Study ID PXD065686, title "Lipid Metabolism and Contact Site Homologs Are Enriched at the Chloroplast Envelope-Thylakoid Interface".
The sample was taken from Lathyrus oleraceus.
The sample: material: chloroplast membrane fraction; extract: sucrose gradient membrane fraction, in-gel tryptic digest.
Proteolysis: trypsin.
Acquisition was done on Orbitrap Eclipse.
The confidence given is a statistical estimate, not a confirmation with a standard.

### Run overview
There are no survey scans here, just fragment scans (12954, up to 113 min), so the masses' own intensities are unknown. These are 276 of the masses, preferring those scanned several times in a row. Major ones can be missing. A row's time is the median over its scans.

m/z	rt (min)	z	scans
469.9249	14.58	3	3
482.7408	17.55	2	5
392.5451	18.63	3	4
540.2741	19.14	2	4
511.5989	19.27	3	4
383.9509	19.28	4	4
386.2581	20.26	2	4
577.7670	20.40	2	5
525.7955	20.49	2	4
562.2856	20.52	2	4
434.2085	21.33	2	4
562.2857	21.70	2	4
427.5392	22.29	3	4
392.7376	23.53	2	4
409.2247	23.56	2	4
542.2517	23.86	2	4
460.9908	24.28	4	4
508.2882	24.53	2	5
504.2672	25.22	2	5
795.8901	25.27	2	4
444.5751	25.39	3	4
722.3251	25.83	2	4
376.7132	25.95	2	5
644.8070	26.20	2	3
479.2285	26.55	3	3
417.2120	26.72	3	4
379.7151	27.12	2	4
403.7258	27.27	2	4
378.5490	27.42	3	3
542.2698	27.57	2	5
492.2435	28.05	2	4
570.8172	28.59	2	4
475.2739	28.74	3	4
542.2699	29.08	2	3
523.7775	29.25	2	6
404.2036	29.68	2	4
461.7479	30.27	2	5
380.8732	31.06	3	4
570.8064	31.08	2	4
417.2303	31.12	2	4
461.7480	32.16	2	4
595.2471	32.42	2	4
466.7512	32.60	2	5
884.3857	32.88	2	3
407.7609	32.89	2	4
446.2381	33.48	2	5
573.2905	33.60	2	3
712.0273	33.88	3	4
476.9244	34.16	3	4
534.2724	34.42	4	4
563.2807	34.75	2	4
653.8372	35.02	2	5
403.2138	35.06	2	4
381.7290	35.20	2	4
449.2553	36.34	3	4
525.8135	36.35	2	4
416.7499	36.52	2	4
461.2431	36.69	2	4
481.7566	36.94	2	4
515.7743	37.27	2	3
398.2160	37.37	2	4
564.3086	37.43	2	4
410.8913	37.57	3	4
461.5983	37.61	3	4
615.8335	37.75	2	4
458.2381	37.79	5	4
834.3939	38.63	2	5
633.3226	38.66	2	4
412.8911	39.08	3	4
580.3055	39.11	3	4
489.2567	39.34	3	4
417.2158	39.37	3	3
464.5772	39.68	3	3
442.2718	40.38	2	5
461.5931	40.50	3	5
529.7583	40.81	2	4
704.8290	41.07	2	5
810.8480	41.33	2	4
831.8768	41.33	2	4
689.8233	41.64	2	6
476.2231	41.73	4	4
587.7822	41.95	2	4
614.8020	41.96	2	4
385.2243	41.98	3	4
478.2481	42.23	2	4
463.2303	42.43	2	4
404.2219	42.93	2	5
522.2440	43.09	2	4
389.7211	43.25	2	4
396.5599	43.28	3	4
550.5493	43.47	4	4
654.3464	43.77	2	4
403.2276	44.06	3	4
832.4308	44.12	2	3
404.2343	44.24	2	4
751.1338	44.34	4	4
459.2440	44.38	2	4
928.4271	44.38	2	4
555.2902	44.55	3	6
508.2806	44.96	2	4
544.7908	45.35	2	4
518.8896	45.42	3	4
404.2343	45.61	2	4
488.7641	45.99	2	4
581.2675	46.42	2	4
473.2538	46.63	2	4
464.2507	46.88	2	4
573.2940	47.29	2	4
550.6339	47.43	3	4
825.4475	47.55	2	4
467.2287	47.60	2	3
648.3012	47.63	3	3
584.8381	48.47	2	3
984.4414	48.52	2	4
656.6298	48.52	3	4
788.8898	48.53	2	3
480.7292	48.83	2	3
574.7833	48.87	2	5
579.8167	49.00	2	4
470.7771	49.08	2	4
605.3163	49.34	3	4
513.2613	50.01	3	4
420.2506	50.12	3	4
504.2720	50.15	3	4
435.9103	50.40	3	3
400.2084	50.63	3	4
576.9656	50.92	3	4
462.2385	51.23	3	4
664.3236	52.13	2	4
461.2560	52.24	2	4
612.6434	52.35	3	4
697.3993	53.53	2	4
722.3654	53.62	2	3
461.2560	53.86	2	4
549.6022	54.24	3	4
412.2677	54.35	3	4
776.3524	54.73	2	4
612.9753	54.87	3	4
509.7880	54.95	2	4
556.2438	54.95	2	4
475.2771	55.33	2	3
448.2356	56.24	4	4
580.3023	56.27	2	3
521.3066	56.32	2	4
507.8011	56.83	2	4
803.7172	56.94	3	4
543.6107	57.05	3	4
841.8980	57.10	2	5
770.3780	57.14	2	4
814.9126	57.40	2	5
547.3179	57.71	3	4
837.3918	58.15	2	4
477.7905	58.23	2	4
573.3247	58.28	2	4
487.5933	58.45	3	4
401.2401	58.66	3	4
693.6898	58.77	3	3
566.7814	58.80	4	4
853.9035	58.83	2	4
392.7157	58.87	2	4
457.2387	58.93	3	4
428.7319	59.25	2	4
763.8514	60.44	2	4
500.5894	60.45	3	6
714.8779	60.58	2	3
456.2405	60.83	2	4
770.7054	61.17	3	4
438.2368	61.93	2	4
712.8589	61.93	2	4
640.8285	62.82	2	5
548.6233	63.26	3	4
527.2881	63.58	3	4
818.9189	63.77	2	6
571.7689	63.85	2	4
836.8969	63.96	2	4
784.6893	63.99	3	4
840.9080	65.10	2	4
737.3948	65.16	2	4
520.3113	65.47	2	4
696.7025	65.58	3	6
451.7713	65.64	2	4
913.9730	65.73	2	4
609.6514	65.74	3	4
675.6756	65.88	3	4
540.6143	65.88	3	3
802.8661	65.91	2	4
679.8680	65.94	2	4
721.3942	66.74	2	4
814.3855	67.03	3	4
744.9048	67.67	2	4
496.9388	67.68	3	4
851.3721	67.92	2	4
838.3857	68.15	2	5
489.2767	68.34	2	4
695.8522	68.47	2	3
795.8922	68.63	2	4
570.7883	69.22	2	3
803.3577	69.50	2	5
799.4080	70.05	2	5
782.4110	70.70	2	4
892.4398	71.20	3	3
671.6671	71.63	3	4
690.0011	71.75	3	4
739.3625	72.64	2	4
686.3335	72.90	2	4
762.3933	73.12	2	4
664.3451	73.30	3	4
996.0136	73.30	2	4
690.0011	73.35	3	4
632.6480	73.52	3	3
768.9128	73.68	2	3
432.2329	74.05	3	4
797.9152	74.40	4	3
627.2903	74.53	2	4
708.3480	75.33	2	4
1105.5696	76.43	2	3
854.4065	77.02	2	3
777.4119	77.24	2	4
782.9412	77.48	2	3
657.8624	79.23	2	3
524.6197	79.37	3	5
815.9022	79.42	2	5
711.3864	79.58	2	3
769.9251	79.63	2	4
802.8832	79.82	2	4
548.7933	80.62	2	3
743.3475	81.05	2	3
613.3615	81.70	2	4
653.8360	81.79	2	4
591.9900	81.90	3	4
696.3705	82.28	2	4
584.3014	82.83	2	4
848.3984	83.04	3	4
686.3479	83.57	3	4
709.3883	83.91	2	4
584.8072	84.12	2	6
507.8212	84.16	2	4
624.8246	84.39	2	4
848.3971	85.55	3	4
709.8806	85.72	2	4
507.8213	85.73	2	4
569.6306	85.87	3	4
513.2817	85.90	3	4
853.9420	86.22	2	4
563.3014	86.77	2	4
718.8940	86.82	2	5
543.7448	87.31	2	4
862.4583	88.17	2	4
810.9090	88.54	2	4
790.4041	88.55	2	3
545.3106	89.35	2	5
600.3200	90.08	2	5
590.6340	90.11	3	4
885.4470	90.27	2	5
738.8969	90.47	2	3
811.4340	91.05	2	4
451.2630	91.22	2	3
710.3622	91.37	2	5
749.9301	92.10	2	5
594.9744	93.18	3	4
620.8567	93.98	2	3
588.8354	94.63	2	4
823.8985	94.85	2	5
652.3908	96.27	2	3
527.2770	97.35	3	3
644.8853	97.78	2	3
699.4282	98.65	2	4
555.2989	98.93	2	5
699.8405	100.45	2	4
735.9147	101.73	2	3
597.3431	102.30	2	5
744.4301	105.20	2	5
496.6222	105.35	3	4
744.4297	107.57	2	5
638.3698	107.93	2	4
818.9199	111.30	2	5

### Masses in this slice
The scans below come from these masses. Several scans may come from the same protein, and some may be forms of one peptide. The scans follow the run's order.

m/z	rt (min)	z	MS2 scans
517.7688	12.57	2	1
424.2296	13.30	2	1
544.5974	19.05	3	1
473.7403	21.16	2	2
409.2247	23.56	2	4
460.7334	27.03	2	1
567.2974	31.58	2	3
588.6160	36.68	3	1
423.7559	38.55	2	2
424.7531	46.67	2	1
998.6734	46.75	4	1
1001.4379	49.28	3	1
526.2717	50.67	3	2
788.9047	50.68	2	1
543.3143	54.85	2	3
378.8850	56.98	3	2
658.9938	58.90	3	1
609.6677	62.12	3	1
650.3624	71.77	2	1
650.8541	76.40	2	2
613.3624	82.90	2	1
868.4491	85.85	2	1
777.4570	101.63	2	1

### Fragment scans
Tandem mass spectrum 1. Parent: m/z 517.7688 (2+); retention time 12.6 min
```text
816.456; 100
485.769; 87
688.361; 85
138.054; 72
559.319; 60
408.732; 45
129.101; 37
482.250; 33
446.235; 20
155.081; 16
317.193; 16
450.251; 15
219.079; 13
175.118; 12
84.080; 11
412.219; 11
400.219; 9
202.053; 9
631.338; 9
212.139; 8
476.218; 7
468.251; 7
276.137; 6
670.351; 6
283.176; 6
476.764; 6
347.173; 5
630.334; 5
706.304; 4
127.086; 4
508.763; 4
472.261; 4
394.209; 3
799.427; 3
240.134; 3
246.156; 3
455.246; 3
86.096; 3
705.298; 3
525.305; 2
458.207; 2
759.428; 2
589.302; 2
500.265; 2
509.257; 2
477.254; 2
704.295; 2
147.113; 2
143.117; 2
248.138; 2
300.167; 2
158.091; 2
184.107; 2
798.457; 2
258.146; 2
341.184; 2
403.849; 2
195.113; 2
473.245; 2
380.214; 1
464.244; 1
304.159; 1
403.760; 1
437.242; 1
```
Peak annotations: y1 +R at 175.12 | y2 +A at 246.16 | y3 +A at 317.19 | y4 +E at 446.24 | y5 +L at 559.32 | y6 +E at 688.36 | y7 +K at 816.46 | y7(2+) at 408.73 | y8(2+) +M[+15.9949] at 482.25 | b2 +AM[+15.9949] at 219.08 | b3 +K at 347.17 | b4 +E at 476.22 | b5 +L at 589.30 | y1-NH3 at 158.09 | y3-NH3 at 300.17 | y6-H2O at 670.35 | y7-NH3 at 799.43 | y7-NH3(2+) at 400.22 | y8-CH4SO(2+) at 450.25 | y8-H2O(2+) at 473.25 | b2-CH4SO at 155.08 | b3-CH4SO at 283.18 | b4-CH4SO at 412.22 | b4-H2O at 458.21 | b5-CH4SO at 525.31 | precursor-CH4SO(2+) at 485.77 | precursor-H2O(2+) at 508.76 | precursor-NH3(2+) at 509.26 | int(KE-H2O) at 240.13 | int(KE) at 258.15 | int(M[+15.9949]K) at 276.14 | Imm-K-NH3 at 84.08 | Imm-L/I at 86.10
Putative peptide: AM[+15.9949]KELEAAR, 99%
Source protein: K(+) efflux antiporter 2 (KIW84_045189, A0A9D4XHX9)

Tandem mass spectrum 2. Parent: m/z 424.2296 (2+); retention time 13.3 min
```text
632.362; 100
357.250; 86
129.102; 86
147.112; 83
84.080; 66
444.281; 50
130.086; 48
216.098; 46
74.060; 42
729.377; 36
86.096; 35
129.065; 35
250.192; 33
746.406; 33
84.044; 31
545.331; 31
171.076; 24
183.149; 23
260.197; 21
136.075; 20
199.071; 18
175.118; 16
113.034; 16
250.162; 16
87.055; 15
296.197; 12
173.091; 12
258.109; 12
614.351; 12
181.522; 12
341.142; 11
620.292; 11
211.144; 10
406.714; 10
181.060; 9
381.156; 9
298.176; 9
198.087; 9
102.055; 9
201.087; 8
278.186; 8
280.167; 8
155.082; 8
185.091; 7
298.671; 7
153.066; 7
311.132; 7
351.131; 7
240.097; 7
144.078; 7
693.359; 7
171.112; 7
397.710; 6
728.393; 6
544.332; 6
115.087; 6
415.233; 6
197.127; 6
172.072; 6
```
Peak annotations: y1 +K at 147.11 | y2 +L at 260.20 | y3 +P at 357.25 | y4 +S at 444.28 | y5 +T at 545.33 | y6 +S at 632.36 | y7 +N at 746.41 | b2 +TN at 216.10 | y1-H2O at 129.10 | y1-NH3 at 130.09 | y6-H2O at 614.35 | y7-H2O at 728.39 | y7-NH3 at 729.38 | b2-H2O at 198.09 | b2-NH3 at 199.07 | a1 at 74.06 | int(PL-CO) at 183.15 | int(SP) at 185.09 | int(PL) at 211.14 | int(SPL-H2O) at 280.17 | int(SPL) at 298.18 | Imm-K-NH3 at 84.08 | Imm-L/I at 86.10 | Imm-N at 87.06
Putative peptide: TNSTSPLK, 99%
Source protein: HNH nuclease domain-containing protein (KIW84_041654, A0A9D5ALM9)

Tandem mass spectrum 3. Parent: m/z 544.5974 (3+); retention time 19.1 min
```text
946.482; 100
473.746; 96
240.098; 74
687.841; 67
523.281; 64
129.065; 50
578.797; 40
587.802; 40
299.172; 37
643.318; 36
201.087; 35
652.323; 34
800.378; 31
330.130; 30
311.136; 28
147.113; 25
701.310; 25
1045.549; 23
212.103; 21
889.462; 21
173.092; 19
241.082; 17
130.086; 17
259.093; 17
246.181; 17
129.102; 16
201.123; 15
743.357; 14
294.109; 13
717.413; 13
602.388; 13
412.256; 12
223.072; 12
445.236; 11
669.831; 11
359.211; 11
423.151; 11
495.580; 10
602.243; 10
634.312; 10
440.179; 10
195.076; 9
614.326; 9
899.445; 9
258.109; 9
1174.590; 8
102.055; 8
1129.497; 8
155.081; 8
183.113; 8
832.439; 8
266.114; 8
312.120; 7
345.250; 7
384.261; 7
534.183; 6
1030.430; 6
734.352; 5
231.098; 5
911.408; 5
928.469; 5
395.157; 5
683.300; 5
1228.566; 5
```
Peak annotations: y1 +K at 147.11 | y2 +V at 246.18 | y3 +V at 345.25 | y5 +KE at 602.39 | y6 +D at 717.41 | y6(2+) at 359.21 | y7 +D at 832.44 | y8 +G at 889.46 | y8(2+) at 445.24 | y9 +G at 946.48 | y9(2+) at 473.75 | y10 +V at 1045.55 | y10(2+) at 523.28 | y11 +E at 1174.59 | y11(2+) at 587.80 | y12(2+) +E at 652.32 | y13(2+) +A at 687.84 | b2 +EQ at 258.11 | y1-H2O at 129.10 | y1-NH3 at 130.09 | y9-H2O at 928.47 | y11-H2O(2+) at 578.80 | y12-H2O(2+) at 643.32 | y14-NH3(2+) at 743.36 | b2-H2O at 240.10 | b2-NH3 at 241.08 | b3-H2O at 311.14 | b3-NH3 at 312.12 | b4-H2O at 440.18 | a1 at 102.06 | int(AE-CO) at 173.09 | int(AE) at 201.09 | int(EE-CO) at 231.10 | int(EE) at 259.09 | int(AEE) at 330.13
Putative peptide: EQAEEVGGDDKEVVK, 99%
Source protein: Magnesium-protoporphyrin IX methyltransferase C-terminal domain-containing protein (KIW84_071032, A0A9D4VH96)

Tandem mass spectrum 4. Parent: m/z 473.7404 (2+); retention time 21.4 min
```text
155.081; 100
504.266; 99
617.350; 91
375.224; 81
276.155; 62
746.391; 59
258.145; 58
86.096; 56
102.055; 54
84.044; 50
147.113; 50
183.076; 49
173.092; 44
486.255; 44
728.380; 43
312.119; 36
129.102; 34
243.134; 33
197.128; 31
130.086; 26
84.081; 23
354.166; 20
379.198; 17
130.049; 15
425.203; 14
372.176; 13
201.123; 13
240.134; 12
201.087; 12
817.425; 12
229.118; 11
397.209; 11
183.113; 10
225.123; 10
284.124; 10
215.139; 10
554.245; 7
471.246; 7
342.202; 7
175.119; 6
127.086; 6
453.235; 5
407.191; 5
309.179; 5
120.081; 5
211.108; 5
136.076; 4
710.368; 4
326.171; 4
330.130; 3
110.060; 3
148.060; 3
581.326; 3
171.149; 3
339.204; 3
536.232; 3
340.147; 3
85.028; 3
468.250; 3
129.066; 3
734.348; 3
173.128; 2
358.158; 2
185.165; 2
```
Peak annotations: y1 +K at 147.11 | y2 +E at 276.16 | y3 +V at 375.22 | y4 +E at 504.27 | y5 +L at 617.35 | y5(2+) at 309.18 | y6 +E at 746.39 | y7 +A at 817.43 | b2 +EA at 201.09 | b3 +E at 330.13 | y1-H2O at 129.10 | y1-NH3 at 130.09 | y2-H2O at 258.15 | y4-H2O at 486.26 | y6-H2O at 728.38 | b2-H2O at 183.08 | b3-H2O at 312.12 | b4-H2O at 425.20 | b5-H2O at 554.25 | a1 at 102.06 | a2 at 173.09 | int(EV-CO) at 201.12 | int(EV-H2O) at 211.11 | int(EL-CO) at 215.14 | int(EL-H2O) at 225.12 | int(EV) at 229.12 | int(EL) at 243.13 | int(EVE-H2O) at 340.15 | int(LEV) at 342.20 | int(ELE-H2O) at 354.17 | int(EVE) at 358.16 | int(ELE) at 372.18 | int(ELEV) at 471.25 | Imm-E-H2O at 84.04 | Imm-K-NH3 at 84.08 | Imm-L/I at 86.10
Putative peptide: EAELEVEK, 99%
Source protein: K(+) efflux antiporter 2 (KIW84_045189, A0A9D4XHX9)

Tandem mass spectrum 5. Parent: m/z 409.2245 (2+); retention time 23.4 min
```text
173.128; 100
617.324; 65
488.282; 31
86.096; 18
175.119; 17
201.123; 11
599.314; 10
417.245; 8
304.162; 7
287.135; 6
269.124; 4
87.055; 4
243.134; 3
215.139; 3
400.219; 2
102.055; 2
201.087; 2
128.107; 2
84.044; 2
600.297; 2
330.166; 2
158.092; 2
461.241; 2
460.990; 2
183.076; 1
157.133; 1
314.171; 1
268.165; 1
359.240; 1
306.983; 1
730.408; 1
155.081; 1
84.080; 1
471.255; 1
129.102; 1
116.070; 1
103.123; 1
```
Peak annotations: y1 +R at 175.12 | y2 +E at 304.16 | y3 +I at 417.25 | y4 +A at 488.28 | y5 +E at 617.32 | y6 +L at 730.41 | b2 +SL at 201.12 | b3 +E at 330.17 | y1-NH3 at 158.09 | y2-NH3 at 287.14 | y4-NH3 at 471.26 | y5-H2O at 599.31 | y5-NH3 at 600.30 | a2 at 173.13 | precursor-H2O(2+) at 400.22 | int(EA-H2O) at 183.08 | int(EA) at 201.09 | int(LE-CO) at 215.14 | int(LE) at 243.13 | int(LEA) at 314.17 | Imm-E-H2O at 84.04 | Imm-L/I at 86.10 | Imm-E at 102.06
Putative peptide: SLEAIER, 99%
Source protein: Major facilitator superfamily (MFS) profile domain-containing protein (KIW84_012097, A0A9D5BGL9)

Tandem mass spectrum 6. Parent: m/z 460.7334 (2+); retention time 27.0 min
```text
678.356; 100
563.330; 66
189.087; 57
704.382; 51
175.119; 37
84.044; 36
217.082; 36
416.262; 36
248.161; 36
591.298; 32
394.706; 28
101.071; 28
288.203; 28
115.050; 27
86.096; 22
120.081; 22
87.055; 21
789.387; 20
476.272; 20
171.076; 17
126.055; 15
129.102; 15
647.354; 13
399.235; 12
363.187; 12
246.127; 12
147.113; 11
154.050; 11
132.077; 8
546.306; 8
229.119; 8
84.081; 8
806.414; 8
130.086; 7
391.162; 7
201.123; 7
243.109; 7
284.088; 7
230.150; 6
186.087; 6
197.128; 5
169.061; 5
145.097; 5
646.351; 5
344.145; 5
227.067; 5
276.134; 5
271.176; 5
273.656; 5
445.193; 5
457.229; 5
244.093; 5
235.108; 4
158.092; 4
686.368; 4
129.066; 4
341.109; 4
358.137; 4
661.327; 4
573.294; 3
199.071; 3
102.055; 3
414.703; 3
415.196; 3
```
Peak annotations: y1 +K at 147.11 | y2 +T at 248.16 | y3 +D at 363.19 | y4 +L at 476.27 | y5 +D at 591.30 | y6 +I at 704.38 | b2 +SE at 217.08 | b4 +ID at 445.19 | y1-H2O at 129.10 | y1-NH3 at 130.09 | y2-H2O at 230.15 | y5-H2O at 573.29 | y6-H2O at 686.37 | b2-H2O at 199.07 | a2 at 189.09 | int(DLD) at 344.15 | int(IDLD) at 457.23 | Imm-E-H2O at 84.04 | Imm-K-NH3 at 84.08 | Imm-L/I at 86.10 | Imm-E at 102.06
Putative peptide: SEIDLDTK, 99%
Source protein: Rho termination factor-like N-terminal domain-containing protein (KIW84_061499, A0A9D5A4I8)
Apparently also in the isolation window: GGQDFQIR/2 at m/z 460.73, with b2 at 115.05 | y1 at 175.12 | b3 at 243.11 | y2 at 288.20 | b4 at 358.14 | y3 at 416.26 | y4 at 563.33 | y5 at 678.36 | y6 at 806.41

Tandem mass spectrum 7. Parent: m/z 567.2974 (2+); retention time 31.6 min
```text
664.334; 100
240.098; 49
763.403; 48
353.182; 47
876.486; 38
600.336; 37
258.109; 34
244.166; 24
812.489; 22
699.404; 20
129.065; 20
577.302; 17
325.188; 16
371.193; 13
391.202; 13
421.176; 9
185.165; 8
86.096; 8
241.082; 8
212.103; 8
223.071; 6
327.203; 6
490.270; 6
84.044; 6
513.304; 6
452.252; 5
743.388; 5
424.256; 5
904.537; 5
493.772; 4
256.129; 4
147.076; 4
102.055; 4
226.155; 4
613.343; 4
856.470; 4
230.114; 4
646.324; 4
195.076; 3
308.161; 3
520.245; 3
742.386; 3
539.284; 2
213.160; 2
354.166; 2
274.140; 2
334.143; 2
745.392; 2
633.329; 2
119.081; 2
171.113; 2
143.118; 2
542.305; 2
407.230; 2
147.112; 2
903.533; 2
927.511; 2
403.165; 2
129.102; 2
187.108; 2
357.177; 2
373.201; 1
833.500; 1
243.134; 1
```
Peak annotations: y1 +K at 147.11 | y2 +P at 244.17 | y3 +M[+15.9949] at 391.20 | y4 +V at 490.27 | y5 +S at 577.30 | y6 +S at 664.33 | y7 +V at 763.40 | y8 +L at 876.49 | b2 +EQ at 258.11 | b3 +L at 371.19 | b7 at 743.39 | y1-H2O at 129.10 | y2-H2O at 226.16 | y3-CH4SO at 327.20 | y5-CH4SO at 513.30 | y6-CH4SO at 600.34 | y6-H2O at 646.32 | y7-CH4SO at 699.40 | y7-H2O at 745.39 | y7-H2O(2+) at 373.20 | y8-CH4SO at 812.49 | y9-H2O(2+) at 493.77 | b2-H2O at 240.10 | b2-NH3 at 241.08 | b3-H2O at 353.18 | b3-NH3 at 354.17 | b4-H2O at 452.25 | b5-H2O at 539.28 | a1 at 102.06 | a2 at 230.11 | int(LV-CO) at 185.17 | int(VS) at 187.11 | int(LV) at 213.16 | int(VSS-H2O) at 256.13 | int(VSS) at 274.14 | int(SVM[+15.9949]) at 334.14 | int(SSVM[+15.9949]) at 421.18 | Imm-E-H2O at 84.04 | Imm-L/I at 86.10
Putative peptide: EQLVSSVM[+15.9949]PK, 99%
Source protein: Magnesium-protoporphyrin IX methyltransferase C-terminal domain-containing protein (KIW84_071032, A0A9D4VH96)

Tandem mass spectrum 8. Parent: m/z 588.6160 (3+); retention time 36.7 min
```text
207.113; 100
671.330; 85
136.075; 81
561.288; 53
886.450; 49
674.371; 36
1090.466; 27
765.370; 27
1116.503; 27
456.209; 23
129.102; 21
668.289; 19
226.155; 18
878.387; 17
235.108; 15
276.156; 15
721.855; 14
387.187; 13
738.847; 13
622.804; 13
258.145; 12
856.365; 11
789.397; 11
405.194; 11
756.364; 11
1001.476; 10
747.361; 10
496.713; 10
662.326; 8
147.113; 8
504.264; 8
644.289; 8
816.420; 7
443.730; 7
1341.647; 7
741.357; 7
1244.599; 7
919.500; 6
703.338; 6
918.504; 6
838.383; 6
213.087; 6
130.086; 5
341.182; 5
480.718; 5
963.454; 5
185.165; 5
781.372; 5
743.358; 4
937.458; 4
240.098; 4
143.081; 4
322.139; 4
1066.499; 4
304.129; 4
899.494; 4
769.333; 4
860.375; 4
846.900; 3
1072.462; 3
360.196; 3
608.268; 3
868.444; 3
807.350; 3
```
Peak annotations: y1 +K at 147.11 | y2 +E at 276.16 | y3 +E at 405.19 | y4 +V at 504.26 | y5 +G at 561.29 | y6 +L at 674.37 | y7 +D at 789.40 | y8 +P at 886.45 | y8(2+) at 443.73 | y9 +D at 1001.48 | y10 +D at 1116.50 | y11 +K at 1244.60 | y11(2+) at 622.80 | y12 +P at 1341.65 | y12(2+) at 671.33 | y13(2+) +T at 721.86 | y14(2+) +S at 765.37 | y15(2+) +Y at 846.90 | b2 +AY at 235.11 | b3 +S at 322.14 | b8 at 878.39 | b10 +PD at 1090.47 | y1-H2O at 129.10 | y1-NH3 at 130.09 | y2-H2O at 258.15 | y3-H2O at 387.19 | y8-H2O at 868.44 | y12-H2O(2+) at 662.33 | y14-H2O(2+) at 756.36 | y15-NH3(2+) at 838.38 | b3-H2O at 304.13 | b8-H2O at 860.38 | b10-H2O at 1072.46 | a2 at 207.11 | int(DP) at 213.09 | int(PK) at 226.16 | int(PKD) at 341.18 | int(PKDD) at 456.21 | int(PKDDPD) at 668.29 | Imm-Y at 136.08
Putative peptide: AYSTPKDDPDLGVEEK, 99%
Source protein: Ascorbate transporter (KIW84_045294, A0A9D4XMV0)

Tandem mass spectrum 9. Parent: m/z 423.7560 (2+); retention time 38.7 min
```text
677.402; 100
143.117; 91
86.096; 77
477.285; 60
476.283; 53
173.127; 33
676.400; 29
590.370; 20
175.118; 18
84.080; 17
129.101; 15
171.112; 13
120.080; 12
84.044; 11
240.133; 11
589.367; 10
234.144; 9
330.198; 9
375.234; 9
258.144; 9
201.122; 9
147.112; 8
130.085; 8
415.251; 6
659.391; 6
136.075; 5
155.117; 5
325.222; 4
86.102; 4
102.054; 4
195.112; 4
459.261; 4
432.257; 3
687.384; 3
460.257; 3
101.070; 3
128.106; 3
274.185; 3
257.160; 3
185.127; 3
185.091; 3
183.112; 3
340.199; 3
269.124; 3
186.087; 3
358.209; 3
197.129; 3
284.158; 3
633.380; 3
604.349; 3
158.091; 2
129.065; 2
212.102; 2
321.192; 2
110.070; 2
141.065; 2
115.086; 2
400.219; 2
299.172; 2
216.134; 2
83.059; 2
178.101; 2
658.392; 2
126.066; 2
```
Peak annotations: y1 +R at 175.12 | y2 +V at 274.19 | y3 +T at 375.23 | y4 +T at 476.28 | y5 +I at 589.37 | y6 +S at 676.40 | b2 +GL at 171.11 | b3 +S at 258.14 | y1-NH3 at 158.09 | y2-NH3 at 257.16 | y3-NH3 at 358.21 | y4-NH3 at 459.26 | y6-H2O at 658.39 | b3-H2O at 240.13 | a2 at 143.12 | int(LS-CO) at 173.13 | int(LS-H2O) at 183.11 | int(LS) at 201.12 | int(LSIT) at 415.25 | Imm-L/I at 86.10
Putative peptide: GLSITTVR, 99%
Source protein: Ascorbate transporter (KIW84_045294, A0A9D4XMV0)

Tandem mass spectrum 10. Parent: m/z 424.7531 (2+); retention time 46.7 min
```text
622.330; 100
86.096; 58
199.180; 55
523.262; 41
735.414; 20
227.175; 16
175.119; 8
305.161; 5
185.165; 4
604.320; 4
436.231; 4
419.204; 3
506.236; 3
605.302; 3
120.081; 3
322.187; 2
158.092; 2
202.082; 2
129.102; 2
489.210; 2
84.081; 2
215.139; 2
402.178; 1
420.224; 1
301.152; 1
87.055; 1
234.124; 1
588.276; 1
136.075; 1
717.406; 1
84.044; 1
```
Peak annotations: y1 +R at 175.12 | y2 +F at 322.19 | y3 +N at 436.23 | y4 +S at 523.26 | y5 +V at 622.33 | y6 +L at 735.41 | b2 +LL at 227.18 | y1-NH3 at 158.09 | y2-NH3 at 305.16 | y3-NH3 at 419.20 | y4-NH3 at 506.24 | y5-H2O at 604.32 | y5-NH3 at 605.30 | y6-H2O at 717.41 | a2 at 199.18 | int(SN) at 202.08 | int(VSN) at 301.15 | Imm-L/I at 86.10 | Imm-N at 87.06 | Imm-F at 120.08
Putative peptide: LLVSNFR, 99%
Source protein: K(+) efflux antiporter 2 (KIW84_045189, A0A9D4XHX9)

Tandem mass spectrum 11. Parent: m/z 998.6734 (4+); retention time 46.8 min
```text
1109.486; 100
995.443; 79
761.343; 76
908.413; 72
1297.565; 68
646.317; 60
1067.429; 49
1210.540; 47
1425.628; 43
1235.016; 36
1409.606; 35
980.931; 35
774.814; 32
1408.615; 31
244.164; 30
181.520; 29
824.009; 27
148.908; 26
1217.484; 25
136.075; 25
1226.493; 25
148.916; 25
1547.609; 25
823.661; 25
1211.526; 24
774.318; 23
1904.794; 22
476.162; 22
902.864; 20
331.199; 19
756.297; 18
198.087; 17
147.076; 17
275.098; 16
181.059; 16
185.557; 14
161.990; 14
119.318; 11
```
Peak annotations: y2 +PK at 244.16 | y3 +S at 331.20 | y6 +SNN at 646.32 | y7 +D at 761.34 | y8 +F at 908.41 | y9 +S at 995.44 | y10 +N at 1109.49 | y11 +T at 1210.54 | y12 +S at 1297.57 | y13 +Q at 1425.63 | b5 at 476.16 | b15 at 1547.61 | b15(2+) at 774.32 | b17(2+) +QE at 902.86 | b20(2+) +SNQ at 1067.43 | y13-NH3 at 1408.62 | a2 at 147.08 | Imm-Y at 136.08 | b15(2+) M+1 at 774.81 | y13-NH3 M+1 at 1409.61
Putative peptide: SSGEDGGEDRNSDQLQESNQYNGVQSTNSFDSNNSPK, 90%
Source protein: Rho termination factor-like N-terminal domain-containing protein (KIW84_061499, A0A9D5A4I8)

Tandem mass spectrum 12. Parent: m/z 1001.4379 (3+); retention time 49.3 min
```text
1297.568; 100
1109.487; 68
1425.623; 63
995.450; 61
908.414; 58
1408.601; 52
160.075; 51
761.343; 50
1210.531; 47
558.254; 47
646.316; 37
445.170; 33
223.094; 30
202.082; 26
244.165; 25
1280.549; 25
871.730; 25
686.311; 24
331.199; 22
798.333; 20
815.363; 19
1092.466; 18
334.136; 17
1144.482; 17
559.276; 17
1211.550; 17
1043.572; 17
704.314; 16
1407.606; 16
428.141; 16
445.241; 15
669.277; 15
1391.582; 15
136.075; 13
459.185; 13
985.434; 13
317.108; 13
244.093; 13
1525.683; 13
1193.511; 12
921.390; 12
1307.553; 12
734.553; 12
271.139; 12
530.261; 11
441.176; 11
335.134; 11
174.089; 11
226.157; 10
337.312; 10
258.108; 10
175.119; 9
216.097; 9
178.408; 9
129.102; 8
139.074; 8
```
Compared with scan 11, the neutral mass is about 989.37 Da lighter. Recurring here: that scan's y6, y7, y8, y9, y10, y11, y12 and y13.
Peak annotations: y2 +PK at 244.17 | y3 +S at 331.20 | y4 +N at 445.24 | y5 +N at 559.28 | y6 +S at 646.32 | y7 +D at 761.34 | y8 +F at 908.41 | y9 +S at 995.45 | y10 +N at 1109.49 | y11 +T at 1210.53 | y12 +S at 1297.57 | y13 +Q at 1425.62 | b2 +NS at 202.08 | b3 +D at 317.11 | b4 +Q at 445.17 | b5 +L at 558.25 | b6 +Q at 686.31 | b7 +E at 815.36 | b10 +SNQ at 1144.48 | b11 +Y at 1307.55 | y1-H2O at 129.10 | y2-H2O at 226.16 | y5-H2O(2+) at 271.14 | y10-NH3 at 1092.47 | y11-NH3 at 1193.51 | y12-NH3 at 1280.55 | y13-H2O at 1407.61 | y13-NH3 at 1408.60 | y13-H2O(2+) at 704.31 | y17-NH3(2+) at 921.39 | y18-NH3(2+) at 985.43 | b4-NH3 at 428.14 | b6-NH3 at 669.28 | b7-NH3 at 798.33 | a2 at 174.09 | a5 at 530.26 | int(QS) at 216.10 | int(DQ) at 244.09 | int(QE) at 258.11 | int(YNG) at 335.13 | int(QESN) at 459.19 | Imm-Y at 136.08
Putative peptide: NSDQLQESNQYNGVQSTNSFDSNNSPK, 99%
Source protein: Rho termination factor-like N-terminal domain-containing protein (KIW84_061499, A0A9D5A4I8)

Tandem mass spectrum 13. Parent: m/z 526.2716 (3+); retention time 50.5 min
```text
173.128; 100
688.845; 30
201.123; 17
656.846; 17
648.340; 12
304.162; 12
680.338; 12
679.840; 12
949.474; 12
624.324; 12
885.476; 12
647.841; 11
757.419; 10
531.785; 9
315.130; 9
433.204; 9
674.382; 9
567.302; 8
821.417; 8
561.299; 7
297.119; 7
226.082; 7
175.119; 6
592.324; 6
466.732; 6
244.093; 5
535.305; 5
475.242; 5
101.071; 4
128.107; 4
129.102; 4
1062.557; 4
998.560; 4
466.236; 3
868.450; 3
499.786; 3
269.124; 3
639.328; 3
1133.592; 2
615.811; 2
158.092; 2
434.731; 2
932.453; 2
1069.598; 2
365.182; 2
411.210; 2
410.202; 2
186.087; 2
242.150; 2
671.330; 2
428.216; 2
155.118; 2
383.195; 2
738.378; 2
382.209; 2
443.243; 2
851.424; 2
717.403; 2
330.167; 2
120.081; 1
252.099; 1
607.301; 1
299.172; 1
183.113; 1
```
Peak annotations: y1 +R at 175.12 | y2 +E at 304.16 | y3 +E at 433.20 | y4 +K at 561.30 | y5 +L at 674.38 | y6 +M[+15.9949] at 821.42 | y6(2+) at 411.21 | y7 +Q at 949.47 | y7(2+) at 475.24 | y8 +L at 1062.56 | y8(2+) at 531.79 | y9 +A at 1133.59 | y9(2+) at 567.30 | y10(2+) +N at 624.32 | y11(2+) +E at 688.85 | y12(2+) +V at 738.38 | b2 +TV at 201.12 | b3 +E at 330.17 | y1-NH3 at 158.09 | y6-CH4SO at 757.42 | y7-CH4SO at 885.48 | y7-NH3 at 932.45 | y7-CH4SO(2+) at 443.24 | y7-H2O(2+) at 466.24 | y7-NH3(2+) at 466.73 | y8-CH4SO at 998.56 | y8-CH4SO(2+) at 499.79 | y9-CH4SO at 1069.60 | y9-CH4SO(2+) at 535.31 | y10-CH4SO(2+) at 592.32 | y10-NH3(2+) at 615.81 | y11-CH4SO(2+) at 656.85 | y11-H2O(2+) at 679.84 | y11-NH3(2+) at 680.34 | b2-H2O at 183.11 | a2 at 173.13 | int(NA) at 186.09 | int(EN-H2O) at 226.08 | int(LQ) at 242.15 | int(EN) at 244.09 | int(ENA-H2O) at 297.12 | int(NAL) at 299.17 | int(ENA) at 315.13 | int(ENAL) at 428.22 | Imm-Q at 101.07
Putative peptide: TVENALQM[+15.9949]LKEER, 99%
Source protein: Magnesium-protoporphyrin IX methyltransferase C-terminal domain-containing protein (KIW84_071032, A0A9D4VH96)

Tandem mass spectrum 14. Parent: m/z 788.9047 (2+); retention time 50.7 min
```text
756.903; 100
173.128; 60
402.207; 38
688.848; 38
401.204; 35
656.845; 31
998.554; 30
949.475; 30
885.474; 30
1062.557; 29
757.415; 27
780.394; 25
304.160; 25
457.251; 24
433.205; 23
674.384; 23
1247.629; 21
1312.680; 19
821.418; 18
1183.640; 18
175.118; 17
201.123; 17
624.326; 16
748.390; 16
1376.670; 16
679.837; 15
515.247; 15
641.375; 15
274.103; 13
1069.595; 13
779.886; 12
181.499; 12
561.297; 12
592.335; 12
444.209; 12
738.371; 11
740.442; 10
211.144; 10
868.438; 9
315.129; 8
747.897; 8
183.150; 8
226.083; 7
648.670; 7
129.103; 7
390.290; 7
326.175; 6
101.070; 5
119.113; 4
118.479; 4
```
The same neutral mass as scan 13, in a different charge state and at about the same time. Shared peaks include scan 13's y4, y5, y6, y7, y8, y10(2+), y11(2+) and y12(2+).
Peak annotations: y1 +R at 175.12 | y2 +E at 304.16 | y3 +E at 433.21 | y4 +K at 561.30 | y5 +L at 674.38 | y6 +M[+15.9949] at 821.42 | y7 +Q at 949.48 | y8 +L at 1062.56 | y10 +NA at 1247.63 | y10(2+) at 624.33 | y11 +E at 1376.67 | y11(2+) at 688.85 | y12(2+) +V at 738.37 | b2 +TV at 201.12 | b4 +EN at 444.21 | b5 +A at 515.25 | y6-CH4SO at 757.42 | y6-H2O(2+) at 402.21 | y7-CH4SO at 885.47 | y8-CH4SO at 998.55 | y9-CH4SO at 1069.60 | y10-CH4SO at 1183.64 | y11-CH4SO at 1312.68 | y11-CH4SO(2+) at 656.85 | y11-H2O(2+) at 679.84 | a2 at 173.13 | precursor-CH4SO(2+) at 756.90 | precursor-H2O(2+) at 779.89 | precursor-NH3(2+) at 780.39 | int(ENA) at 315.13 | Imm-Q at 101.07
Putative peptide: TVENALQM[+15.9949]LKEER, 99%
Source protein: Magnesium-protoporphyrin IX methyltransferase C-terminal domain-containing protein (KIW84_071032, A0A9D4VH96)

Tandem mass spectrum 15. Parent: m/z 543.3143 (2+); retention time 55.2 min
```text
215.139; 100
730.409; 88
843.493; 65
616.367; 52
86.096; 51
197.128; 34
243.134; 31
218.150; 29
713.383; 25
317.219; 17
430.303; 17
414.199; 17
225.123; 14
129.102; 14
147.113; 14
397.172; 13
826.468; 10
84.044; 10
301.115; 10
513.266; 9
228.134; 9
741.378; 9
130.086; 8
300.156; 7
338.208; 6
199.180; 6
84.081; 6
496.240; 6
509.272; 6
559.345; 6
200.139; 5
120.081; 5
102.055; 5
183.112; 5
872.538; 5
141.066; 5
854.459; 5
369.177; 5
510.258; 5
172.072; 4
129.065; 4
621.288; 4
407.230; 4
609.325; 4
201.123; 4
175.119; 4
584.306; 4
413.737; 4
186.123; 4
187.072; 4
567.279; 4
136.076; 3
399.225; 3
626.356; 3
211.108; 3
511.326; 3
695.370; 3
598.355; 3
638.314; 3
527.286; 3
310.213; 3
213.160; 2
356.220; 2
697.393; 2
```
Peak annotations: y1 +K at 147.11 | y2 +A at 218.15 | y3 +V at 317.22 | y4 +L at 430.30 | y5 +E at 559.35 | y6 +G at 616.37 | y7 +N at 730.41 | y8 +L at 843.49 | b2 +EL at 243.13 | b3 +L at 356.22 | b5 +NG at 527.29 | y1-H2O at 129.10 | y1-NH3 at 130.09 | y2-H2O at 200.14 | y2-NH3 at 201.12 | y6-H2O at 598.36 | y7-NH3 at 713.38 | y8-NH3 at 826.47 | y8-NH3(2+) at 413.74 | b2-H2O at 225.12 | b3-H2O at 338.21 | b5-H2O at 509.27 | b5-NH3 at 510.26 | b6-H2O at 638.31 | a1 at 102.06 | a2 at 215.14 | int(NG) at 172.07 | int(GE) at 187.07 | int(LV) at 213.16 | int(LN) at 228.13 | int(GEL) at 300.16 | int(NGE) at 301.12 | int(GELV) at 399.23 | int(LNGE) at 414.20 | Imm-E-H2O at 84.04 | Imm-K-NH3 at 84.08 | Imm-L/I at 86.10
Putative peptide: ELLNGELVAK, 99%
Source protein: Photosystem I reaction center subunit III (KIW84_014646, A0A9D5BNZ7)

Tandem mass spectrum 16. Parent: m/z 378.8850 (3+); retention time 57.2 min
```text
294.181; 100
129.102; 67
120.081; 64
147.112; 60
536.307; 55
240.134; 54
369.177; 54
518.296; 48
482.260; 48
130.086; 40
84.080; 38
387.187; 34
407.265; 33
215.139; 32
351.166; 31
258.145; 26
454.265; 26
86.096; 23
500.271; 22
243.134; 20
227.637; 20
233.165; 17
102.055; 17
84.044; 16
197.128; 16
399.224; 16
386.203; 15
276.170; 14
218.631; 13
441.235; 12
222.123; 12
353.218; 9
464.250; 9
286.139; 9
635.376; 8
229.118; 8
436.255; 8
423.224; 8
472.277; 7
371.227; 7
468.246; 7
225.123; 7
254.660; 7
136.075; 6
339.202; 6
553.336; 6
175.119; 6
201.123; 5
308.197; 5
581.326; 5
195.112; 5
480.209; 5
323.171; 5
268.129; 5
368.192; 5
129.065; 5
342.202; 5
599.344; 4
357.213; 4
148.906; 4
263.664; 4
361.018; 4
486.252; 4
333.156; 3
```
Peak annotations: y1 +K at 147.11 | y2 +F at 294.18 | y3 +L at 407.27 | y4 +E at 536.31 | y5 +V at 635.38 | b2 +EK at 258.15 | b3 +E at 387.19 | b4 +I at 500.27 | b5 +V at 599.34 | y1-H2O at 129.10 | y1-NH3 at 130.09 | y2-H2O at 276.17 | y4-H2O at 518.30 | b2-H2O at 240.13 | b3-H2O at 369.18 | b4-H2O at 482.26 | b5-H2O at 581.33 | a1 at 102.06 | a4 at 472.28 | int(VE-CO) at 201.12 | int(EI-CO) at 215.14 | int(EI-H2O) at 225.12 | int(VE) at 229.12 | int(EI) at 243.13 | int(EIV) at 342.20 | int(KEI-H2O) at 353.22 | int(KEI) at 371.23 | Imm-E-H2O at 84.04 | Imm-K-NH3 at 84.08 | Imm-L/I at 86.10 | Imm-F at 120.08
Putative peptide: EKEIVELFK, 99%
Source protein: Rho termination factor-like N-terminal domain-containing protein (KIW84_061499, A0A9D5A4I8)

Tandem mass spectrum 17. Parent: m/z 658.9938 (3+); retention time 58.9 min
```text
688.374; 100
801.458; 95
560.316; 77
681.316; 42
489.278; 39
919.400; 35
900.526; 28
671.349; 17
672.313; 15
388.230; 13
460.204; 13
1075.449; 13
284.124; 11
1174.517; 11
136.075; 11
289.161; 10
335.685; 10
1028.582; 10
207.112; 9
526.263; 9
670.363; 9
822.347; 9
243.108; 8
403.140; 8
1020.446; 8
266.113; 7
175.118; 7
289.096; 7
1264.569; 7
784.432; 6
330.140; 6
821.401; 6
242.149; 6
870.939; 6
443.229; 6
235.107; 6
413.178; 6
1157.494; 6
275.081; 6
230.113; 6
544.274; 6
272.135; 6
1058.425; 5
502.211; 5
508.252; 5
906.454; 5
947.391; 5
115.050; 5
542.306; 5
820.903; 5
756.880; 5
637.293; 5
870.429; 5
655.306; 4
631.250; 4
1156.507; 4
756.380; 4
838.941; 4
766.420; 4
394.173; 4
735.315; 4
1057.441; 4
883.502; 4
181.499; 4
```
Peak annotations: y1 +R at 175.12 | y2 +N at 289.16 | y3 +V at 388.23 | y4 +T at 489.28 | y5 +A at 560.32 | y6 +Q at 688.37 | y7 +L at 801.46 | y8 +V at 900.53 | y9 +Q at 1028.58 | b2 +GG at 115.05 | b3 +Q at 243.11 | b4 +S at 330.14 | b6 +TL at 544.27 | b9 +ENC[+57.0215] at 947.39 | b10 +Q at 1075.45 | b11 +V at 1174.52 | y2-NH3 at 272.14 | y5-H2O at 542.31 | y6-H2O at 670.36 | y6-NH3 at 671.35 | y6-H2O(2+) at 335.69 | y7-NH3 at 784.43 | y8-NH3 at 883.50 | b5-H2O at 413.18 | b6-H2O at 526.26 | b7-H2O at 655.31 | b10-H2O at 1057.44 | b10-NH3 at 1058.43 | b11-H2O at 1156.51 | b11-NH3 at 1157.49 | a9 at 919.40 | int(LQ) at 242.15 | int(NC[+57.0215]) at 275.08 | int(C[+57.0215]Q) at 289.10 | int(NC[+57.0215]Q) at 403.14 | int(NC[+57.0215]QV) at 502.21
Putative peptide: GGQSTLENC[+57.0215]QVLQATVNR, 99%
Source protein: HNH nuclease domain-containing protein (KIW84_041654, A0A9D5ALM9)

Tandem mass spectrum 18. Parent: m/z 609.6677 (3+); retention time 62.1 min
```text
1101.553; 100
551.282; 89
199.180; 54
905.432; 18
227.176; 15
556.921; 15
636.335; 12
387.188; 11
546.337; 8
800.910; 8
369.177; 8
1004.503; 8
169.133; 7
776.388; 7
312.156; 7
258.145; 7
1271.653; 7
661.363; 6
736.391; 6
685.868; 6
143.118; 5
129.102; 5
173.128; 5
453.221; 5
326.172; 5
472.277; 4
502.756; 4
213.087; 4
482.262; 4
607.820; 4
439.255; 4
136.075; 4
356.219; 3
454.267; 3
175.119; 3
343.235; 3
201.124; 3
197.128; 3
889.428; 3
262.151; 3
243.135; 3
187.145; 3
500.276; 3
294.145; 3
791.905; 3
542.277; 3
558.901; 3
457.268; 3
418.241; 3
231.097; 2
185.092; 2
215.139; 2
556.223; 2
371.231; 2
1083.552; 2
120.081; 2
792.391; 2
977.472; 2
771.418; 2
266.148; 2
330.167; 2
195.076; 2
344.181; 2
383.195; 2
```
Peak annotations: y1 +R at 175.12 | y4 +GSV at 418.24 | y5 +K at 546.34 | y6 +D at 661.36 | y7 +D at 776.39 | y8 +E at 905.43 | y8(2+) at 453.22 | y9 +V at 1004.50 | y9(2+) at 502.76 | y10 +P at 1101.55 | y10(2+) at 551.28 | y11(2+) +I at 607.82 | y12 +G at 1271.65 | y12(2+) at 636.34 | y13(2+) +V at 685.87 | y14(2+) +T at 736.39 | y15(2+) +E at 800.91 | b2 +LI at 227.18 | b3 +E at 356.22 | b4 +T at 457.27 | y10-H2O at 1083.55 | y10-H2O(2+) at 542.28 | y15-H2O(2+) at 791.91 | y15-NH3(2+) at 792.39 | b4-H2O at 439.26 | a2 at 199.18 | int(PV-CO) at 169.13 | int(TV-CO) at 173.13 | int(PV) at 197.13 | int(TV) at 201.12 | int(ET-H2O) at 213.09 | int(IE-CO) at 215.14 | int(ET) at 231.10 | int(IE) at 243.14 | int(TVG) at 258.15 | int(ETV-H2O) at 312.16 | int(PVE) at 326.17 | int(ETV) at 330.17 | int(IET) at 344.18 | int(TVGI) at 371.23 | int(ETVG) at 387.19 | int(PVEDD) at 556.22
Putative peptide: LIETVGIPVEDDKGSVR, 99%
Source protein: Radical SAM core domain-containing protein (KIW84_021343, A0A9D4Y8T8)

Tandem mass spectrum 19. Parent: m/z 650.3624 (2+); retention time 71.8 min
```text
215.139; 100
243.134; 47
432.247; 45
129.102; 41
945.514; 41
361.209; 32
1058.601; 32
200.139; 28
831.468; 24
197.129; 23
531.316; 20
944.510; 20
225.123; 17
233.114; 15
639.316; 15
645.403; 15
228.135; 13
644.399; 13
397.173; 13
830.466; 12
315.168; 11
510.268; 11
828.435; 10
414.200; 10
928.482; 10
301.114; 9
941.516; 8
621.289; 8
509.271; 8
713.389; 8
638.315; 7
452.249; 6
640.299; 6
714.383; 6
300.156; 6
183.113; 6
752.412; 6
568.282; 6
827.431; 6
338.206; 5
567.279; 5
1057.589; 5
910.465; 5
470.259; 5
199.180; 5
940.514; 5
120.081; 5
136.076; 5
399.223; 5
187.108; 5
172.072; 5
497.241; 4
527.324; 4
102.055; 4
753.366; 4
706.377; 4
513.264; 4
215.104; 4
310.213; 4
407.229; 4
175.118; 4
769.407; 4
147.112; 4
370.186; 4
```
Against scan 15, this peptide measures about 214.10 Da heavier. Shared peaks include that scan's b2. Shifted by that mass: scan 15's y1 to 361.21 (y3 here), y2 to 432.25 (y4 here), y3 to 531.32 (y5 here), y4 to 644.40 (y6 here), y6 to 830.47 (y8 here).
Peak annotations: y2 +DV at 233.11 | y3 +K at 361.21 | y4 +A at 432.25 | y5 +V at 531.32 | y6 +L at 644.40 | y8 +GE at 830.47 | y9 +N at 944.51 | y10 +L at 1057.59 | b2 +EL at 243.13 | b4 +LN at 470.26 | b7 +GEL at 769.41 | y2-H2O at 215.10 | b2-H2O at 225.12 | b3-H2O at 338.21 | b4-H2O at 452.25 | b5-H2O at 509.27 | b6-H2O at 638.32 | a1 at 102.06 | a2 at 215.14 | int(NG) at 172.07 | int(AK) at 200.14 | int(LN) at 228.14 | int(GEL) at 300.16 | int(NGE) at 301.11 | int(AKD) at 315.17 | int(GELV) at 399.22 | int(LNGE) at 414.20
Putative peptide: ELLNGELVAKDV, 99%
Source protein: Photosystem I reaction center subunit III (KIW84_014646, A0A9D5BNZ7)

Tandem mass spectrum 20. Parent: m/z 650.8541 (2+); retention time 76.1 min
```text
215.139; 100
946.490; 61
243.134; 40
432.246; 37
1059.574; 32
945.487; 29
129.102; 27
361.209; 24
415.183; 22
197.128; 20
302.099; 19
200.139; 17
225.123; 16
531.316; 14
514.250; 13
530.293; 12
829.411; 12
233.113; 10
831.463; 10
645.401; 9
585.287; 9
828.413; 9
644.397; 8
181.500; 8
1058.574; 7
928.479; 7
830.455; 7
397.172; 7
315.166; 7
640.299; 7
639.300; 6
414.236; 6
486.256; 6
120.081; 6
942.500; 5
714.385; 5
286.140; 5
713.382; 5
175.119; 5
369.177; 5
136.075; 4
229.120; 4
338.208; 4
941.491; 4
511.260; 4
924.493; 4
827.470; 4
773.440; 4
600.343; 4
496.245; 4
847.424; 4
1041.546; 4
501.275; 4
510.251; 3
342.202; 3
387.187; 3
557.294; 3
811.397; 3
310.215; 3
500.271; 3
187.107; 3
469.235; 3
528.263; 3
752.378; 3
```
Compared with scan 19, the neutral mass is about 0.98 Da heavier. The peaks in common include that scan's b2, y2, y3, y4, y5, y6 and y8. Moved by the same mass: that scan's y9 to 945.49, y10 to 1058.57.
Peak annotations: y2 +DV at 233.11 | y3 +K at 361.21 | y4 +A at 432.25 | y5 +V at 531.32 | y6 +L at 644.40 | y7 +E at 773.44 | y8 +G at 830.46 | y9 +N[+0.9840] at 945.49 | y10 +L at 1058.57 | b2 +EL at 243.13 | b5 +LN[+0.9840]G at 528.26 | y4-H2O at 414.24 | y10-NH3 at 1041.55 | b2-H2O at 225.12 | b3-H2O at 338.21 | b5-H2O at 510.25 | b6-H2O at 639.30 | b7-H2O at 752.38 | a2 at 215.14 | a5 at 500.27 | int(AK) at 200.14 | int(LN[+0.9840]) at 229.12 | int(LN[+0.9840]G) at 286.14 | int(N[+0.9840]GE) at 302.10 | int(AKD) at 315.17 | int(LLN[+0.9840]) at 342.20 | int(LN[+0.9840]GE) at 415.18
Putative peptide: ELLN[+0.9840]GELVAKDV, 99%
Source protein: Photosystem I reaction center subunit III (KIW84_014646, A0A9D5BNZ7)

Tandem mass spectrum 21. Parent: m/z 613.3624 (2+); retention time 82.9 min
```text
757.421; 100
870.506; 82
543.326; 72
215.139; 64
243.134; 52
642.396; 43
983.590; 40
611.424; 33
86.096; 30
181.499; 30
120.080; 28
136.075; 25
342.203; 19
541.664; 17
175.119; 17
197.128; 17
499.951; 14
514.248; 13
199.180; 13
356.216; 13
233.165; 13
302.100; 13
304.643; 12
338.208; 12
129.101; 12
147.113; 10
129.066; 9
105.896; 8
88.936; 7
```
Peak annotations: y1 +R at 175.12 | y5 at 543.33 | y6 +V at 642.40 | y7 +D at 757.42 | y8 +I at 870.51 | y9 +I at 983.59 | b2 +EI at 243.13 | b3 +I at 356.22 | b3-H2O at 338.21 | a2 at 215.14 | int(VP) at 197.13 | int(IID) at 342.20 | Imm-L/I at 86.10
Putative peptide: EIIIDVPLASR, 99%
Source protein: Photosystem I reaction center subunit III (KIW84_014646, A0A9D5BNZ7)

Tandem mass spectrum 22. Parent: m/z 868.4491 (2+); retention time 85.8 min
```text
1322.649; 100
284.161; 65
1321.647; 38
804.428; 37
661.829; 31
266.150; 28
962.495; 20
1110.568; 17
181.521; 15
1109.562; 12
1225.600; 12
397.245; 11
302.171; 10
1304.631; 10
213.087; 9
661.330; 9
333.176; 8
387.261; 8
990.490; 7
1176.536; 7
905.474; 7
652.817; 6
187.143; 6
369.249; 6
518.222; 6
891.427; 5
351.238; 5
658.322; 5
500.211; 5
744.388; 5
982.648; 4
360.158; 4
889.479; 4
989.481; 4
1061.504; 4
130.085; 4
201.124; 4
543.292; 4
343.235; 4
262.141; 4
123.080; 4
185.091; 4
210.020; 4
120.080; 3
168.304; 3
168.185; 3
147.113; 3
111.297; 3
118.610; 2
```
Peak annotations: y1 +K at 147.11 | y2 +D at 262.14 | y3 +A at 333.18 | y7 at 804.43 | y8 +T at 905.47 | y9 +G at 962.50 | y10 +F at 1109.56 | y12 +PD at 1321.65 | y12(2+) at 661.33 | b2 +LS at 201.12 | b3 +T at 302.17 | y1-NH3 at 130.09 | y12-NH3(2+) at 652.82 | b3-H2O at 284.16 | b4-H2O at 397.25 | int(PD-CO) at 185.09 | int(PD) at 213.09 | int(PDF) at 360.16 | int(PDFGT) at 518.22 | int(PQFVA) at 543.29 | int(PQFVAD) at 658.32 | Imm-F at 120.08
Putative peptide: LSTLPDFGTPQFVADK, 99%
Source protein: PsbP domain-containing protein 2 (KIW84_051923, A0A9D5ABA6)

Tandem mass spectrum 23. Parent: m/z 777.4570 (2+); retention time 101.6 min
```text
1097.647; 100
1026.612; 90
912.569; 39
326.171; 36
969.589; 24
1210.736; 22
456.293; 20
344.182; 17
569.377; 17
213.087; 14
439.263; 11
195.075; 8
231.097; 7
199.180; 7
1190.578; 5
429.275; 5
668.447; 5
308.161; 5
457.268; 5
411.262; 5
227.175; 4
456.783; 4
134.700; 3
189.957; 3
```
Peak annotations: y4 at 456.29 | y5 +L at 569.38 | y6 +V at 668.45 | y8 +PF at 912.57 | y8(2+) at 456.78 | y9 +G at 969.59 | y10 +G at 1026.61 | y11 +A at 1097.65 | y12 +I at 1210.74 | b2 +ET at 231.10 | b3 +L at 344.18 | b4 +I at 457.27 | b2-H2O at 213.09 | b3-H2O at 326.17 | int(LI-CO) at 199.18 | int(LI) at 227.18
Putative peptide: ETLIAGGPFVLPLAR, 99%
Source protein: 1-deoxy-D-xylulose-5-phosphate reductoisomerase (KIW84_041834, A0A9D4XDR1)

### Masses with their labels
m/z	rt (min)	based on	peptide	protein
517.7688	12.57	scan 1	AM[+15.9949]KELEAAR	K(+) efflux antiporter 2 (A0A9D4XHX9)
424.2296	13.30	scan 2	TNSTSPLK	HNH nuclease domain-containing protein (A0A9D5ALM9)
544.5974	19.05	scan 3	EQAEEVGGDDKEVVK	Magnesium-protoporphyrin IX methyltransferase C-terminal domain-containing protein (A0A9D4VH96)
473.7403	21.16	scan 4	EAELEVEK	K(+) efflux antiporter 2 (A0A9D4XHX9)
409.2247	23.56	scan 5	SLEAIER	Major facilitator superfamily (MFS) profile domain-containing protein (A0A9D5BGL9)
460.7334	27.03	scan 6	SEIDLDTK	Rho termination factor-like N-terminal domain-containing protein (A0A9D5A4I8)
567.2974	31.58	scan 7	EQLVSSVM[+15.9949]PK	Magnesium-protoporphyrin IX methyltransferase C-terminal domain-containing protein (A0A9D4VH96)
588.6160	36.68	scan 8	AYSTPKDDPDLGVEEK	Ascorbate transporter (A0A9D4XMV0)
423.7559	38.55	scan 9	GLSITTVR	Ascorbate transporter (A0A9D4XMV0)
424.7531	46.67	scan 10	LLVSNFR	K(+) efflux antiporter 2 (A0A9D4XHX9)
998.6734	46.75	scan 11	SSGEDGGEDRNSDQLQESNQYNGVQSTNSFDSNNSPK	Rho termination factor-like N-terminal domain-containing protein (A0A9D5A4I8)
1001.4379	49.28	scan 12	NSDQLQESNQYNGVQSTNSFDSNNSPK	Rho termination factor-like N-terminal domain-containing protein (A0A9D5A4I8)
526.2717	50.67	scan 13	TVENALQM[+15.9949]LKEER	Magnesium-protoporphyrin IX methyltransferase C-terminal domain-containing protein (A0A9D4VH96)
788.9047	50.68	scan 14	TVENALQM[+15.9949]LKEER	Magnesium-protoporphyrin IX methyltransferase C-terminal domain-containing protein (A0A9D4VH96)
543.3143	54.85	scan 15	ELLNGELVAK	Photosystem I reaction center subunit III (A0A9D5BNZ7)
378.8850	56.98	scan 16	EKEIVELFK	Rho termination factor-like N-terminal domain-containing protein (A0A9D5A4I8)
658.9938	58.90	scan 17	GGQSTLENC[+57.0215]QVLQATVNR	HNH nuclease domain-containing protein (A0A9D5ALM9)
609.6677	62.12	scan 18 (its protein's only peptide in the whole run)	LIETVGIPVEDDKGSVR	Radical SAM core domain-containing protein (A0A9D4Y8T8) (rests on one peptide)
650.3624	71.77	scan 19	ELLNGELVAKDV	Photosystem I reaction center subunit III (A0A9D5BNZ7)
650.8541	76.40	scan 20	ELLN[+0.9840]GELVAKDV	Photosystem I reaction center subunit III (A0A9D5BNZ7)
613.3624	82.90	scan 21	EIIIDVPLASR	Photosystem I reaction center subunit III (A0A9D5BNZ7)
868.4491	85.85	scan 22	LSTLPDFGTPQFVADK	PsbP domain-containing protein 2 (A0A9D5ABA6)
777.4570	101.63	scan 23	ETLIAGGPFVLPLAR	1-deoxy-D-xylulose-5-phosphate reductoisomerase (A0A9D4XDR1)

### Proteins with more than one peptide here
- Scans 1, 4 and 10: 3 peptides of K(+) efflux antiporter 2 (KIW84_045189, A0A9D4XHX9). These scans cover residues 133-141, 423-430 and 865-871 of its 1171 residues.
- Scans 2 and 17: 2 peptides of HNH nuclease domain-containing protein (KIW84_041654, A0A9D5ALM9). These scans cover residues 22-29 and 132-149 of its 199 residues.
- Scans 3, 7, 13 and 14: 3 peptides of Magnesium-protoporphyrin IX methyltransferase C-terminal domain-containing protein (KIW84_071032, A0A9D4VH96). These scans cover residues 87-101, 136-148 and 195-204 of its 319 residues.
- Scans 6, 11, 12 and 16: 4 peptides of Rho termination factor-like N-terminal domain-containing protein (KIW84_061499, A0A9D5A4I8). These scans cover residues 130-138, 188-224 and 296-303 of its 374 residues.
- Scans 8 and 9: 2 peptides of Ascorbate transporter (KIW84_045294, A0A9D4XMV0). These scans cover residues 357-372 and 464-471 of its 588 residues.
- Scans 15, 19, 20 and 21: 3 peptides of Photosystem I reaction center subunit III (KIW84_014646, A0A9D5BNZ7). These scans cover residues 221-231 and 246-257 of its 257 residues.